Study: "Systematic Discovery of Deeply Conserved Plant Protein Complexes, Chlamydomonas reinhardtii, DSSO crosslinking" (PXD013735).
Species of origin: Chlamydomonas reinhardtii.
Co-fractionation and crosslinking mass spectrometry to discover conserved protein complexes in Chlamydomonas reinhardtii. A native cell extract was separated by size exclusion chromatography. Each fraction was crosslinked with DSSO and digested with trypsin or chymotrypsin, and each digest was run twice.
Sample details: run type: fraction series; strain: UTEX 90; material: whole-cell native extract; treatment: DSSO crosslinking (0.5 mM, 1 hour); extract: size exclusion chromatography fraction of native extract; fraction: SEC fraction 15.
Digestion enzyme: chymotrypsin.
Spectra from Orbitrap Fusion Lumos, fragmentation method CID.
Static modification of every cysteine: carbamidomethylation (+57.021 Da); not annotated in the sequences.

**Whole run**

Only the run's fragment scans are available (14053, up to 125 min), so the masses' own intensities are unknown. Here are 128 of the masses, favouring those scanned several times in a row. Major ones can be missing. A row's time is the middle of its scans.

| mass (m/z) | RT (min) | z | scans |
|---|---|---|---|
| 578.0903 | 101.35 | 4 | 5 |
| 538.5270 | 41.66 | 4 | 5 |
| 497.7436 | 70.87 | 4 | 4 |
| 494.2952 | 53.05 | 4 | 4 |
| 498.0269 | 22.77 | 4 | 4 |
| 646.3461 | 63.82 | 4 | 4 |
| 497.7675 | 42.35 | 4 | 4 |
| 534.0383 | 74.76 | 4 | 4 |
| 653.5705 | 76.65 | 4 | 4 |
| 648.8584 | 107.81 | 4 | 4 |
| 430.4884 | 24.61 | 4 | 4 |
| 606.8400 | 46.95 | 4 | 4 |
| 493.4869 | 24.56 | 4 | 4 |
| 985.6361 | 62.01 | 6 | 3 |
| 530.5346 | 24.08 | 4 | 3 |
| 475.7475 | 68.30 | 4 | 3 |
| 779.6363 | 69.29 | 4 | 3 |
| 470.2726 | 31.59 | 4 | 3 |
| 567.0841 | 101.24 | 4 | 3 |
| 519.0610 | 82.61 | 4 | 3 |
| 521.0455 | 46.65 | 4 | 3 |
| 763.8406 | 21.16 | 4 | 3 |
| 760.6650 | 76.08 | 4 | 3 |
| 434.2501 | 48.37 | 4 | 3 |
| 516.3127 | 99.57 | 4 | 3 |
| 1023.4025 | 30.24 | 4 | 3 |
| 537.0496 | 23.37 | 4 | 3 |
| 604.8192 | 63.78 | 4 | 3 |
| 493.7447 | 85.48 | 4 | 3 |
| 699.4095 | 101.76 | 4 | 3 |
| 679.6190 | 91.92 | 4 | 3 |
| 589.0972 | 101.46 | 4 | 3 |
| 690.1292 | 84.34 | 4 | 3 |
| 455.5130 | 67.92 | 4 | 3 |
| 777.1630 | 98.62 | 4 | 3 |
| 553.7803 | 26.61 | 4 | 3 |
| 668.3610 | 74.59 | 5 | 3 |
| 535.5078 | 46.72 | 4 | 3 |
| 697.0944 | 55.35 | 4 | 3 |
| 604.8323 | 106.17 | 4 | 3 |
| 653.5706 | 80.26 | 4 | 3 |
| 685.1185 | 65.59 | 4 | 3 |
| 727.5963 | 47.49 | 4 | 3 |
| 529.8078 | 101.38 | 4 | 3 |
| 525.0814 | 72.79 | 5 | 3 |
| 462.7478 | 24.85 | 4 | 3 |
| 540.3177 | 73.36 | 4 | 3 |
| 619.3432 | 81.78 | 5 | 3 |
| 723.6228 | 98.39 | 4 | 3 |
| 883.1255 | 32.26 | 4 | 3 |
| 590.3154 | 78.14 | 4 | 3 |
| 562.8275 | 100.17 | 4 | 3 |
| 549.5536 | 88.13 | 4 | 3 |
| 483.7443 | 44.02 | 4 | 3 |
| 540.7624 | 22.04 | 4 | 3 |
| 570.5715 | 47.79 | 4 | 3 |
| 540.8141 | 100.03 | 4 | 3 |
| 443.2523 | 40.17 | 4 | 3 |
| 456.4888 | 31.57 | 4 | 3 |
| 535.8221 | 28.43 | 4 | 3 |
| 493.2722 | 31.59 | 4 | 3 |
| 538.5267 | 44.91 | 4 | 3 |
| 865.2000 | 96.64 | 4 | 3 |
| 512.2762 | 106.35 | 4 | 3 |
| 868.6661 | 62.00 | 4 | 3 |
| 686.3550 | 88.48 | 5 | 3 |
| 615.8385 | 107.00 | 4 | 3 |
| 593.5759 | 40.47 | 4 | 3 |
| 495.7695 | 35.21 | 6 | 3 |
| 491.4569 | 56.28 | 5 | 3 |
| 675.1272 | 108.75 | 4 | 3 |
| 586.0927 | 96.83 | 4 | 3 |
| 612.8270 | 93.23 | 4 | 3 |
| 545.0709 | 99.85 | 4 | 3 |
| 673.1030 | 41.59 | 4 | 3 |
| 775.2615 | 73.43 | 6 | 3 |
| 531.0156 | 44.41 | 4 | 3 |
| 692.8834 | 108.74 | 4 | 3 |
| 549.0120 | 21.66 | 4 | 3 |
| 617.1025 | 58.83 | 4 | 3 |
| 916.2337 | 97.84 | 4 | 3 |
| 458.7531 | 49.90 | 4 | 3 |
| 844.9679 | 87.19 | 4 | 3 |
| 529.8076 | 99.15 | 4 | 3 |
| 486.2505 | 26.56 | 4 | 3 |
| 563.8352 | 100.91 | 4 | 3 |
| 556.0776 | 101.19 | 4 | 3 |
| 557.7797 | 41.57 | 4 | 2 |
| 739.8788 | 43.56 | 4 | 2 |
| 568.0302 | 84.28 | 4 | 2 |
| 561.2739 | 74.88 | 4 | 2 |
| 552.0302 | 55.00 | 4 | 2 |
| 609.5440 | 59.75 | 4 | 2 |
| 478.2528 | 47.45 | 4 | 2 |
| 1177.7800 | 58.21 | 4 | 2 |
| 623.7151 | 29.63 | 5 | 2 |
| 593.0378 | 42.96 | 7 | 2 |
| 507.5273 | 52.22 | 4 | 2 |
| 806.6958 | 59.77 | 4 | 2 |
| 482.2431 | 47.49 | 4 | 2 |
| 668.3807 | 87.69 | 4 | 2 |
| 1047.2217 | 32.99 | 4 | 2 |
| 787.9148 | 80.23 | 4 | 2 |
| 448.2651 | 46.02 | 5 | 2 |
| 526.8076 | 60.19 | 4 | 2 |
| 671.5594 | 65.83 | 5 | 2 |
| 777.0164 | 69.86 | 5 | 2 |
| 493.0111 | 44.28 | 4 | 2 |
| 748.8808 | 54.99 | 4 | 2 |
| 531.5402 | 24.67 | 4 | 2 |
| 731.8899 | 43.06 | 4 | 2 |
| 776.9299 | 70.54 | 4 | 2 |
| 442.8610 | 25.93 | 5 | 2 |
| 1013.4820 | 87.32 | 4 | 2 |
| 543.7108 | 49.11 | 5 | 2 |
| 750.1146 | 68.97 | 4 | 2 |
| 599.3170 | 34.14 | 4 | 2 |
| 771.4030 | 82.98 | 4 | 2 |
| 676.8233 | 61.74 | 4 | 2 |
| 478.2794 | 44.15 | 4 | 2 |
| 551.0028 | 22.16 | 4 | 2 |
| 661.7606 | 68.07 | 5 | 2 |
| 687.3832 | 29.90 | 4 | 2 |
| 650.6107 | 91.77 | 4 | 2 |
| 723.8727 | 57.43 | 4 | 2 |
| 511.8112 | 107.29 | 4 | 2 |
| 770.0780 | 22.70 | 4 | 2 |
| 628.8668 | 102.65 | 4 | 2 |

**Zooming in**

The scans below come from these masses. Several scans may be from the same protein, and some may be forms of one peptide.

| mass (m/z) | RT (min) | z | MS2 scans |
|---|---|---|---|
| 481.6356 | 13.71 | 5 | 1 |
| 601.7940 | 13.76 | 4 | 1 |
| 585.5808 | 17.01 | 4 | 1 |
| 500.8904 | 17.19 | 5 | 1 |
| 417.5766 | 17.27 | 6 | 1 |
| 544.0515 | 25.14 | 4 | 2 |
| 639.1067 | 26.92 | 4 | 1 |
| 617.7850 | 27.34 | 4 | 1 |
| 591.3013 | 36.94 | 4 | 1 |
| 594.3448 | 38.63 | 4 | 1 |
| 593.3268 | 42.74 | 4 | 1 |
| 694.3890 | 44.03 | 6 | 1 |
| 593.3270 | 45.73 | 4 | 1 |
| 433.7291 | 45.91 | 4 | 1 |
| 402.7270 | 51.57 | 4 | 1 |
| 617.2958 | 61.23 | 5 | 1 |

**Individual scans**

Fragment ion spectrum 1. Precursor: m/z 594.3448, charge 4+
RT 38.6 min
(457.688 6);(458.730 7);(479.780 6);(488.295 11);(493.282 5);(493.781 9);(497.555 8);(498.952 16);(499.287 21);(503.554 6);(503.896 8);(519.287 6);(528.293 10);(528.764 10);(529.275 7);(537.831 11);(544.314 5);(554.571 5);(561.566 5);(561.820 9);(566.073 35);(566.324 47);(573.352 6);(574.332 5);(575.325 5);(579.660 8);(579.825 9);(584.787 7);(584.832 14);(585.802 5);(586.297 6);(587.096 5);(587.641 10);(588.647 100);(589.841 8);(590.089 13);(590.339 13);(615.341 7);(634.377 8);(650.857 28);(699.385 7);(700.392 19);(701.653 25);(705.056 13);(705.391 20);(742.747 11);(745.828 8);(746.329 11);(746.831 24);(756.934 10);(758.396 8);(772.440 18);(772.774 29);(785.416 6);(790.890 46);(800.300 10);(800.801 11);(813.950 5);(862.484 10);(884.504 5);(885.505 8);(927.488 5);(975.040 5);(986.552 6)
Explained peaks: {"y11++": 579.825, "y12++ +A": 615.341, "y13++ +A": 650.857, "y14++ +V": 700.392, "y15++ +L": 756.934, "y16++ +N": 813.950, "y17+++ +P": 575.325, "y20++ +PGA": 975.040, "b9++": 488.295, "b10++ +V": 537.831, "b11++ +A": 573.352, "b17+++": 544.314, "y9-NH3++": 499.287, "b6-NH3+": 634.377, "b9-NH3++": 479.780, "prec-H2O++++": 589.841, "prec-NH3++++": 590.089, "prec-NH3++++ isotope": 590.339}
Putative peptide: RRIPGAPNLVAASGGGRQRQSLL (90%)

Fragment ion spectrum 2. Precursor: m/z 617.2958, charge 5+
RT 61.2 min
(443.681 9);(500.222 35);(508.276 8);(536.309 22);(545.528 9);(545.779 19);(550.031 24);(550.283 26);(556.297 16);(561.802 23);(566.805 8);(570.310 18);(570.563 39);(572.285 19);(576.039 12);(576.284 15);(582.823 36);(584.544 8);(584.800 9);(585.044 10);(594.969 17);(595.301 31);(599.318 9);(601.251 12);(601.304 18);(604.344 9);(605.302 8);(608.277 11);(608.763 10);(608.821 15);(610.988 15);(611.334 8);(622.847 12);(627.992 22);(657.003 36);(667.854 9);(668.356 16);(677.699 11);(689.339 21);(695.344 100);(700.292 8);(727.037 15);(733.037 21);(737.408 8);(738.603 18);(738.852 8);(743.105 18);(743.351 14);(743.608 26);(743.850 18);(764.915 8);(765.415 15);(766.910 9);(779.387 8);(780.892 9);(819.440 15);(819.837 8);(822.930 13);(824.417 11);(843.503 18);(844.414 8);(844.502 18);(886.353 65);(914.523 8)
Explained peaks: {"y9++": 604.344, "y14+++": 594.969, "y15+++ +V": 627.992, "y16+++ +S": 657.003, "y17+++ +D": 695.344, "y18+++ +I": 733.037, "b6+": 700.292, "b8+ +GE": 886.353, "b8++": 443.681, "b9++ +I": 500.222, "b11++ +DS": 601.251, "y14+++ isotope": 595.301}
Putative peptide: [Acetyl]-ADGREEGEIDSVEPDFSKKHPLENRW (90%)

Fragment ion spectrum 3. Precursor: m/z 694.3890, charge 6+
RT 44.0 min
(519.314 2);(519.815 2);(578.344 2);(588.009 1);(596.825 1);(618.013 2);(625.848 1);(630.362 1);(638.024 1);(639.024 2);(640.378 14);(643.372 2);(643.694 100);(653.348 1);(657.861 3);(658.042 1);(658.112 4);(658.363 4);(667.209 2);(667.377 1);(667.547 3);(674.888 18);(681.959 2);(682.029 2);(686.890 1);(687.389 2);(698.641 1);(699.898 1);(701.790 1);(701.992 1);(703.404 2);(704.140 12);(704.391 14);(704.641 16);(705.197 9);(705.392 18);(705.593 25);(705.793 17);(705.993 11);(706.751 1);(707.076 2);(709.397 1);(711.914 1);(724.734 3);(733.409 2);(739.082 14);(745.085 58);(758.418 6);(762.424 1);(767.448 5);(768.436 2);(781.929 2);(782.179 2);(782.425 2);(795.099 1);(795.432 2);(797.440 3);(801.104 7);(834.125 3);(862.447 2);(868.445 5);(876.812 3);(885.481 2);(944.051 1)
Explained peaks: {"y12++": 643.372, "y13++ +S": 686.890, "y18+++": 643.694, "y19+++ +D": 682.029, "y20+++ +K": 724.734, "y21+++ +T": 758.418, "y22+++ +Q": 801.104, "y23+++ +V": 834.125, "y25+++ +GA": 876.812, "b6+": 640.378, "b10++": 519.314, "b13++ +PVD": 674.888, "b14++ +G": 703.404, "b15++ +K": 767.448, "b19+++": 630.362, "b22+++ +TKD": 745.085, "y6-H2O+": 733.409, "b10++ isotope": 519.815, "y13++ isotope": 687.389}
Putative peptide: LGRVVDGLARPVDGKGAVQTKDSRAIESPAPGIVARRSVY (90%)

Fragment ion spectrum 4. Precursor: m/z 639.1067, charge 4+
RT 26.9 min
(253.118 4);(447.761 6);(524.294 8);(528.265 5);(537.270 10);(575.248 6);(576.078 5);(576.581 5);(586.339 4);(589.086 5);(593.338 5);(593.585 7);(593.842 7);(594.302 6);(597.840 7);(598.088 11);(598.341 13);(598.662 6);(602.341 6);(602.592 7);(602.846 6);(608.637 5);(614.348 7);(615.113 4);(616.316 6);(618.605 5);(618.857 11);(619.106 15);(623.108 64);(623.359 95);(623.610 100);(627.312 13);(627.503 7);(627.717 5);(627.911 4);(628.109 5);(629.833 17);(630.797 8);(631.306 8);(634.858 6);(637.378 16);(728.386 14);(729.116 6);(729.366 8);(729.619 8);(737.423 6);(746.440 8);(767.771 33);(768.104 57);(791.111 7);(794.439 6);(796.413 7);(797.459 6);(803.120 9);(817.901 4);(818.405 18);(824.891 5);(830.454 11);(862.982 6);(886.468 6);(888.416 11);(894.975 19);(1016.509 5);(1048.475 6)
Explained peaks: {"y2+ +SF": 253.118, "y13++": 737.423, "y15++ +GE": 830.454, "y16++ +E": 894.975, "b5+": 524.294, "b6+ +L": 637.378, "b8++ +KE": 447.761, "b21+++": 767.771, "y10-NH3++": 602.341, "y16-CH4SO++": 862.982, "y16-NH3++": 886.468, "prec-CH4SO++++": 623.108, "y10-NH3++ isotope": 602.846, "prec-CH4SO++++ isotope": 623.359, "prec-CH4SO++++ 2nd isotope": 623.610, "b21+++ isotope": 768.104}
Putative peptide: RQPAALKEGEVGPM[Oxidation]RRPVLAKSF (90%)

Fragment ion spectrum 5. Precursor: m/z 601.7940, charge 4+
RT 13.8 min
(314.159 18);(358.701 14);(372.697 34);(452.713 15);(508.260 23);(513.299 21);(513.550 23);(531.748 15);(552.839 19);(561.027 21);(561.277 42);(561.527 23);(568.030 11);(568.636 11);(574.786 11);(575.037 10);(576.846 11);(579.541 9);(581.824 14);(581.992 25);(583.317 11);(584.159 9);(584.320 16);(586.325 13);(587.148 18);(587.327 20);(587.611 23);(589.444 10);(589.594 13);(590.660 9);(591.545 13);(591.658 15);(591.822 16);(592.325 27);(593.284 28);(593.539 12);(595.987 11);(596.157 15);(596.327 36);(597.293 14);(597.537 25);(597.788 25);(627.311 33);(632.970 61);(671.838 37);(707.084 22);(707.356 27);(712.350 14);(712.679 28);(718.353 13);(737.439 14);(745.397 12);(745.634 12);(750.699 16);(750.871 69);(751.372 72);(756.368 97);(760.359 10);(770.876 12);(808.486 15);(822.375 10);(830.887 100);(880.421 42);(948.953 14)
Explained peaks: {"y10++": 591.822, "y11++ +C": 671.838, "y12++ +A": 707.356, "y13++ +S": 750.871, "y14++ +C": 830.887, "y15++ +V": 880.421, "y16++ +H": 948.953, "y16+++": 632.970, "y18+++ +QK": 718.353, "y19+++ +N": 756.368, "b4+": 508.260, "b6++ +HV": 372.697, "b7++ +C": 452.713, "b9++ +SA": 531.748, "y14-NH3++": 822.375, "b5-H2O+": 627.311, "b5-H2O++": 314.159, "prec-H2O++++": 597.293, "prec-NH3++++": 597.537, "prec-NH3++++ isotope": 597.788, "y13++ isotope": 751.372}
Putative peptide: HNQKHVCSACGYPAARKRTY (90%)

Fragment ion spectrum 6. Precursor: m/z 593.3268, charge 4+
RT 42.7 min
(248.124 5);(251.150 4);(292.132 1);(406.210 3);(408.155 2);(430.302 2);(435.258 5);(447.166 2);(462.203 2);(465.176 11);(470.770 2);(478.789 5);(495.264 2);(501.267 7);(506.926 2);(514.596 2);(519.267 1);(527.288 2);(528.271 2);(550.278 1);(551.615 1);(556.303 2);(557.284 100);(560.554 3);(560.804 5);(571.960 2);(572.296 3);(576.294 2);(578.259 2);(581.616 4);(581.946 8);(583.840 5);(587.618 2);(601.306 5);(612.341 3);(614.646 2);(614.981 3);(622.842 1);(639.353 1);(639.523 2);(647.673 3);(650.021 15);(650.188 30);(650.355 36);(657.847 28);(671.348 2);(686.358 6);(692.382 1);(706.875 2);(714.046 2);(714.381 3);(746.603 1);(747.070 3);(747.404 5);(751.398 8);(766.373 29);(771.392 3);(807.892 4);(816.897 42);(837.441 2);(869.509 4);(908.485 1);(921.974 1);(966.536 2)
Explained peaks: {"y4+": 430.302, "y9+": 869.509, "y9++": 435.258, "b4++": 251.150, "b10+++": 406.210, "b13++ +ITA": 751.398, "b13+++": 501.267, "b15+++ +PD": 571.960, "b17+++ +GA": 614.646, "b18+++ +V": 647.673, "b19+++ +A": 671.348, "b20+++ +K": 714.046, "b21+++ +V": 747.070, "b12-H2O++": 706.875, "b15+++ isotope": 572.296, "b17+++ isotope": 614.981, "b20+++ isotope": 714.381, "b21+++ isotope": 747.404}
Putative peptide: RRSTRYPPSDITAPDGAVAKVL (90%)

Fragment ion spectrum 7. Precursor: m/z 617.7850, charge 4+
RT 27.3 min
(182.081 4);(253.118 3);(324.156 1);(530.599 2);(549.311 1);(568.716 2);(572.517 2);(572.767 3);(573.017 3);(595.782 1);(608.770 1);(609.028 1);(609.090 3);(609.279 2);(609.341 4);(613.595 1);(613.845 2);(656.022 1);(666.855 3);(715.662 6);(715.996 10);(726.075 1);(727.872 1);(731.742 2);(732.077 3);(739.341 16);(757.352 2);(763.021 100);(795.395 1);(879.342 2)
Explained peaks: {"y1+ +Y": 182.081, "y2+ +A": 253.118, "y3+ +A": 324.156, "y9+": 879.342, "y11++ +PC": 568.716, "b12++": 666.855, "b14++ +PC": 795.395, "b14+++": 530.599, "b20+++": 715.662, "b21+++ +A": 739.341, "b22+++ +A": 763.021, "b20+++ isotope": 715.996}
Putative peptide: ILDSRGRQVGSYPCGGCHGSAAY (60%) / something else (40%)

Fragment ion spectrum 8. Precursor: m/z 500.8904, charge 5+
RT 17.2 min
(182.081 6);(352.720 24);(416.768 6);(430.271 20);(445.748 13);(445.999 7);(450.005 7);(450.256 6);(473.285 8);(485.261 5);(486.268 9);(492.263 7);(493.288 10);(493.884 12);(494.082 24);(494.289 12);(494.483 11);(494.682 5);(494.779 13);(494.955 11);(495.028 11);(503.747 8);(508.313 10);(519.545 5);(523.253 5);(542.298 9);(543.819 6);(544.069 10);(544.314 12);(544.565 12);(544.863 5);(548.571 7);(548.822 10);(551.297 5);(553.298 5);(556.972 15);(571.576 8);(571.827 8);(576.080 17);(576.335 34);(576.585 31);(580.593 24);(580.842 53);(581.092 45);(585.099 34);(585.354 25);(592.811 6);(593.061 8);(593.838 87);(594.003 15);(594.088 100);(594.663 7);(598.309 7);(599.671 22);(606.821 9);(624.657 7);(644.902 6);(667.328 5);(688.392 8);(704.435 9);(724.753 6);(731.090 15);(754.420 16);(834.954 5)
Explained peaks: {"y1+ +Y": 182.081, "y4+ +VVK": 508.313, "y6+ +PV": 704.435, "y6++": 352.720, "y7++ +K": 416.768, "y9++ +KK": 544.863, "y11++ +AE": 644.902, "y11+++": 430.271, "y12+++ +E": 473.285, "y20+++": 724.753, "b6+": 542.298, "b12++": 606.821, "b16++": 834.954, "b16+++": 556.972, "b17+++ +K": 599.671, "b21+++": 731.090, "b12-NH3++": 598.309}
Putative peptide: KAEAAAREAGKEAEKKKPVVVKY (90%)

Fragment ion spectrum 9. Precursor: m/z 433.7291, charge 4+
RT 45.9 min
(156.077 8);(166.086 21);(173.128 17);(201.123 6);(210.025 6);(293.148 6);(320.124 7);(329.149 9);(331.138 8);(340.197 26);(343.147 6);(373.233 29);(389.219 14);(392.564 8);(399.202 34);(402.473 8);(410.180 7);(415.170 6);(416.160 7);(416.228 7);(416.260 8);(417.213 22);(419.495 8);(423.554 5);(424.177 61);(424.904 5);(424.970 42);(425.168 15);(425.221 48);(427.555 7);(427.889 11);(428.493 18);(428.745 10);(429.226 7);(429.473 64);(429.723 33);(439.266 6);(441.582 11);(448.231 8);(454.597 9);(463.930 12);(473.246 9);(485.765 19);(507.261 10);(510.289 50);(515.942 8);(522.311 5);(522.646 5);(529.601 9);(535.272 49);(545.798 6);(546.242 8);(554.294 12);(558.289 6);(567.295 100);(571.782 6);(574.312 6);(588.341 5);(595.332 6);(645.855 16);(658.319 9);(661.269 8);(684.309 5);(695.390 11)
Explained peaks: {"y3+ +SRW": 448.231, "y4++ +H": 293.148, "y8++": 507.261, "y9++ +E": 571.782, "y11+++ +FK": 473.246, "y12+++ +W": 535.272, "b9++": 574.312, "prec-H2O++++": 429.226, "prec-NH3++++": 429.473, "prec-NH3++++ isotope": 429.723}
Putative peptide: KWFKESELVHSRW (60%) / something else (40%)

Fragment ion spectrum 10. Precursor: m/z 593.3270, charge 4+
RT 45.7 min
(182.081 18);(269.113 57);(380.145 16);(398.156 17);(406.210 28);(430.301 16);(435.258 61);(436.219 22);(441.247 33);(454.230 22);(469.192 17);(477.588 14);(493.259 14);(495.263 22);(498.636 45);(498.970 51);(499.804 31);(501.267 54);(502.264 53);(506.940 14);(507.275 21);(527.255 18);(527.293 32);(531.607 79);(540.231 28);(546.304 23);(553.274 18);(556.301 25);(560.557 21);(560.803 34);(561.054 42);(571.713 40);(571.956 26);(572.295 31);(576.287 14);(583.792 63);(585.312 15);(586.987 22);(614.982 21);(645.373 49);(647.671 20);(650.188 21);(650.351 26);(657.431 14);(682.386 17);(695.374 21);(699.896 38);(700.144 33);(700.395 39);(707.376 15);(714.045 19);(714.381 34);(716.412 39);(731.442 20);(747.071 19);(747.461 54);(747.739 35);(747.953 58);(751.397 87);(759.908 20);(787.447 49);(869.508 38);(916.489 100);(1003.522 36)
Same precursor as scan 6, but 3 min later. The peaks in common include scan 6's b13+++, b15+++, b18+++, b20+++, b21+++, y4+, y9+ and y9++.
Explained peaks: {"y4+": 430.301, "y7+ +GAV": 657.431, "y9+ +PD": 869.508, "y9++": 435.258, "b10+++": 406.210, "b12+++ +IT": 477.588, "b13++ +A": 751.397, "b13+++": 501.267, "b15+++ +PD": 571.956, "b18+++ +GAV": 647.671, "b20+++ +AK": 714.045, "b21+++ +V": 747.071, "b15+++ isotope": 572.295, "b20+++ isotope": 714.381}
Putative peptide: RRSTRYPPSDITAPDGAVAKVL (90%)

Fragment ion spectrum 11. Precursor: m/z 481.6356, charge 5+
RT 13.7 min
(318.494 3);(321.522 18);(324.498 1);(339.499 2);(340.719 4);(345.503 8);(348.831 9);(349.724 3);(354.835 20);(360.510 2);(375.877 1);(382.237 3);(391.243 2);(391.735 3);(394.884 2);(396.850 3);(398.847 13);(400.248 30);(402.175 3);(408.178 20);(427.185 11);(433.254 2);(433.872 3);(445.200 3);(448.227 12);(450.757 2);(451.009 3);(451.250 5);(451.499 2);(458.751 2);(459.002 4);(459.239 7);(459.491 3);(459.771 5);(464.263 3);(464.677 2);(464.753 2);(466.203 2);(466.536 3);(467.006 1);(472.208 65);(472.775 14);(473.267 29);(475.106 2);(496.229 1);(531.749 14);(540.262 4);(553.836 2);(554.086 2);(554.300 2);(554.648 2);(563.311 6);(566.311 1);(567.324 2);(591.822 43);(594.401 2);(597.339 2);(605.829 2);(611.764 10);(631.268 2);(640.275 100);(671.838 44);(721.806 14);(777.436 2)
The same neutral mass as scan 5, at another charge and at about the same time. The peaks in common include that scan's b9++, y10++ and y11++.
Explained peaks: {"y4+": 567.324, "y7++ +AAR": 433.254, "y8+++ +P": 321.522, "y9++ +Y": 563.311, "y9+++": 375.877, "y10++ +G": 591.822, "y10+++": 394.884, "y11++ +C": 671.838, "y11+++": 448.227, "b8++": 496.229, "b9++ +A": 531.749, "b9+++": 354.835, "b10++ +C": 611.764, "b10+++": 408.178, "b11++ +G": 640.275, "b11+++": 427.185, "b12++ +Y": 721.806, "y6-NH3+": 777.436, "y8-H2O++": 472.775, "y8-NH3++": 473.267, "b11-H2O++": 631.268}
Putative peptide: HNQKHVCSACGYPAARKRTY (90%)

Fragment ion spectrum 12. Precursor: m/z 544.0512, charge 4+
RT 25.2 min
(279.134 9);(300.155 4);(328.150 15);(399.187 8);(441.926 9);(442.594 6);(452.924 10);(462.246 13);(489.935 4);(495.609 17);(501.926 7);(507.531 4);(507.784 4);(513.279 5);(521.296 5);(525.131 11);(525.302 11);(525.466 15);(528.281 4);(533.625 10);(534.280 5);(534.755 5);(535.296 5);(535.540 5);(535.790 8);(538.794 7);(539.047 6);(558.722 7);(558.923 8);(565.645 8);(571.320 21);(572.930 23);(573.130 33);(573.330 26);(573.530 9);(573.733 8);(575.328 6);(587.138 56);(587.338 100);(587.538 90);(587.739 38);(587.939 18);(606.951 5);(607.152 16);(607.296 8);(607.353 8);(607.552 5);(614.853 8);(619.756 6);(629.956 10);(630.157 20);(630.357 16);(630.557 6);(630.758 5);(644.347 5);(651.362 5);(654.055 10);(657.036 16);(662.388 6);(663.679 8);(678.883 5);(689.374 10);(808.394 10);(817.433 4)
Explained peaks: {"y3+ +TRW": 462.246, "y4+ +I": 575.328, "y5+ +N": 689.374, "y6+ +Q": 817.433, "b11++": 614.853, "b12++ +Q": 678.883, "b12+++": 452.924, "b13+++ +Q": 495.609, "b14+++ +N": 533.625, "b15+++ +I": 571.320, "b17+++ +TR": 657.036}
Putative peptide: LRSKTKLSDAQQQNITRW (90%)

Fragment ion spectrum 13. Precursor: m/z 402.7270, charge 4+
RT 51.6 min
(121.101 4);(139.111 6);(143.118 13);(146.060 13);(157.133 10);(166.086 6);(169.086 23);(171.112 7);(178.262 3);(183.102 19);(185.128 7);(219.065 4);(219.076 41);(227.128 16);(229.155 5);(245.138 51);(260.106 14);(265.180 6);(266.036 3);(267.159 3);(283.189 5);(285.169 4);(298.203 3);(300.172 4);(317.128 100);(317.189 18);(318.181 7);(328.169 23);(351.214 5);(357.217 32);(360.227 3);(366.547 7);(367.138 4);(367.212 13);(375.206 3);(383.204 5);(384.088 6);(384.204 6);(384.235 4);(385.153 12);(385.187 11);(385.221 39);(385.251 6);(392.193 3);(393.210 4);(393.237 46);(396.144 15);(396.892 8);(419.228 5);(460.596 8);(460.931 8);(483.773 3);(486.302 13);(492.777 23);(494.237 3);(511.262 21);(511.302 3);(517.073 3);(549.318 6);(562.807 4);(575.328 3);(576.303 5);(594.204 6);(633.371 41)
Explained peaks: {"y3+ +NHL": 383.204, "y4+ +Q": 511.262, "y10++": 562.807, "y12+++ +RV": 460.596, "b3+ +DLR": 385.221, "b9++": 492.777, "b10++ +I": 549.318, "b10+++": 366.547, "y4-NH3+": 494.237, "b3-H2O+": 367.212, "b9-H2O++": 483.773, "y12+++ isotope": 460.931}
Putative peptide: DLRVSGKDLIQNHL (90%)

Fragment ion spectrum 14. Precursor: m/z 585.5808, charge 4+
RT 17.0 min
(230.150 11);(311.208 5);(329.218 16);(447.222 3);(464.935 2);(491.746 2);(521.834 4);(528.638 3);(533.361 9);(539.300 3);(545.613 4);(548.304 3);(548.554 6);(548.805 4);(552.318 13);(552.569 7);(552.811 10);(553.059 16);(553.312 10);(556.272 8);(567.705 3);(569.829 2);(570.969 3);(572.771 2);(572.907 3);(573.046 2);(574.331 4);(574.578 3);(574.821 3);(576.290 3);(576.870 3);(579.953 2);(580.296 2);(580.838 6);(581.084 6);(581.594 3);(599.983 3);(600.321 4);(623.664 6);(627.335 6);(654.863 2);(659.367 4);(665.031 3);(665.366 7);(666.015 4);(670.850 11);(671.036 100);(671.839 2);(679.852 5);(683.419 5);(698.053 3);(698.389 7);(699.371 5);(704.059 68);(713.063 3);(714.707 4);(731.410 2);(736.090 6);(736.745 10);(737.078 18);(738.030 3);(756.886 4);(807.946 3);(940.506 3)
Explained peaks: {"y6+": 659.367, "y14++": 807.946, "y18+++": 671.036, "y19+++ +V": 704.059, "b2+ +TK": 230.150, "b3+ +V": 329.218, "b19+++": 713.063, "b20+++ +A": 736.745, "b3-H2O+": 311.208, "prec-H2O++++": 581.084, "b20+++ isotope": 737.078}
Putative peptide: TKVPGNKVQRKEVSEAKQEAL (90%)

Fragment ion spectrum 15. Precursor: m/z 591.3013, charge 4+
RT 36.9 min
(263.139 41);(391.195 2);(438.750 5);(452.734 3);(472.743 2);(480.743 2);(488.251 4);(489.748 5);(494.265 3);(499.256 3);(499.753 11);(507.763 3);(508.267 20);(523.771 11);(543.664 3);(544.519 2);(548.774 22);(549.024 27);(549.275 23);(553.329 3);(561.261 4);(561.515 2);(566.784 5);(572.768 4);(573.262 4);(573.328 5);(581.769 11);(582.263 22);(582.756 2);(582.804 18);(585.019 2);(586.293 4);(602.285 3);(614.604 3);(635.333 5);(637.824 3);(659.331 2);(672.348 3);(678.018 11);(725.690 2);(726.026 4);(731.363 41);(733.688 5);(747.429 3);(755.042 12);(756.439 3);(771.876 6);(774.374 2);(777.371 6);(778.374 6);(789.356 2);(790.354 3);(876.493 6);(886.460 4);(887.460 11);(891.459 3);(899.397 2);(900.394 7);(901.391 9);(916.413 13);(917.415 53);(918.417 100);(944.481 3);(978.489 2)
Explained peaks: {"y9++": 452.734, "y10++ +A": 488.251, "y11++ +A": 523.771, "y13++ +DI": 637.824, "y19+++": 635.333, "y20+++ +Q": 678.018, "y21+++ +C": 731.363, "y21++++": 548.774, "y22+++ +A": 755.042, "b11++": 602.285, "y21++++ isotope": 549.024, "y21++++ 2nd isotope": 549.275}
Putative peptide: VACQESTIAKDIAASSSGSAPRR (90%)

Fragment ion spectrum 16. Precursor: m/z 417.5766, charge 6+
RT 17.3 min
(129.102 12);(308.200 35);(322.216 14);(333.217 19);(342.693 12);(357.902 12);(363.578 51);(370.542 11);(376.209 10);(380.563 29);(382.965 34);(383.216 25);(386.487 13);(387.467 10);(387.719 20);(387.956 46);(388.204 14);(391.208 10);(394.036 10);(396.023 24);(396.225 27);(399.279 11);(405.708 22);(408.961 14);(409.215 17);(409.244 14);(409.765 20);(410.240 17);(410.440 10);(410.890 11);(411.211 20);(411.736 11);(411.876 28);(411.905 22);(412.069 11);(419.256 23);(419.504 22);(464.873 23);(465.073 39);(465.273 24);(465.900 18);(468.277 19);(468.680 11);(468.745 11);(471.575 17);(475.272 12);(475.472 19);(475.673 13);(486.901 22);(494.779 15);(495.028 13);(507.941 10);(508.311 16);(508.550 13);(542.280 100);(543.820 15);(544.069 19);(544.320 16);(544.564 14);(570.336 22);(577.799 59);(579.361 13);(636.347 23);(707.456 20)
Explained peaks: {"y3+ +VKY": 409.244, "y4+ +V": 508.311, "y9+++": 363.578, "y22^6": 396.225, "b14+++": 471.575, "b8-NH3++": 405.708}
Putative peptide: KAEAAAREAGKEAEKKKPVVVKY (60%) / something else (40%)

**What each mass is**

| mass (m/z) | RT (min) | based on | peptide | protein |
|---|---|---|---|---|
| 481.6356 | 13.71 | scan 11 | HNQKHVCSACGYPAARKRTY | Ribosomal protein L37 (A8IBG1) |
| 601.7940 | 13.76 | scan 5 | HNQKHVCSACGYPAARKRTY | Ribosomal protein L37 (A8IBG1) |
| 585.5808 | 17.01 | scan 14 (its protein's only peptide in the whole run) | TKVPGNKVQRKEVSEAKQEAL | Uncharacterized protein (A8IJE5) (rests on one peptide) |
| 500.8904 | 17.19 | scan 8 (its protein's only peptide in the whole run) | KAEAAAREAGKEAEKKKPVVVKY | 60S ribosomal protein L7a (A0A2K3D4Q4) (rests on one peptide) |
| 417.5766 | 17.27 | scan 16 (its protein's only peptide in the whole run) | KAEAAAREAGKEAEKKKPVVVKY (uncertain) | 60S ribosomal protein L7a (A0A2K3D4Q4), if the peptide is right (rests on one peptide) |
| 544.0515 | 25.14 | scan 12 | LRSKTKLSDAQQQNITRW | Uncharacterized protein (A8IZ88) |
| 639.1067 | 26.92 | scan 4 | RQPAALKEGEVGPM[Oxidation]RRPVLAKSF | Uncharacterized protein (A0A2K3DLE7) |
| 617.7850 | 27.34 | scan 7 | ILDSRGRQVGSYPCGGCHGSAAY (uncertain) | Uncharacterized protein (A0A2K3DLE7), if the peptide is right |
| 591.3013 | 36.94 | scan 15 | VACQESTIAKDIAASSSGSAPRR | Ubiquinol oxidase (A8IEF7) |
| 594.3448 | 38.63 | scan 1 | RRIPGAPNLVAASGGGRQRQSLL | Uncharacterized protein (A0A2K3CPR2) |
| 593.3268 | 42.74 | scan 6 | RRSTRYPPSDITAPDGAVAKVL | Ubiquinol oxidase (A8IEF7) |
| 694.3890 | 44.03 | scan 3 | LGRVVDGLARPVDGKGAVQTKDSRAIESPAPGIVARRSVY | atpA |
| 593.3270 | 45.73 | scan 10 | RRSTRYPPSDITAPDGAVAKVL | Ubiquinol oxidase (A8IEF7) |
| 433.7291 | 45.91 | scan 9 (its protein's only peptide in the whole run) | KWFKESELVHSRW (uncertain) | LhcI-5, if the peptide is right (rests on one peptide) |
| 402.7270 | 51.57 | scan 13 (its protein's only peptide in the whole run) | DLRVSGKDLIQNHL | Leucine--tRNA ligase (A0A2K3DQF5) (rests on one peptide) |
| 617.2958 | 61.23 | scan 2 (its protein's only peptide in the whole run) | [Acetyl]-ADGREEGEIDSVEPDFSKKHPLENRW | eIF-4F 25 kDa subunit (A8IXR5) (rests on one peptide) |

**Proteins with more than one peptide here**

- Scans 6, 10 and 15: 2 peptides of Ubiquinol oxidase (CHLRE_03g172500v5, A8IEF7). These scans cover residues 94-115 and 394-416 of its 416 residues.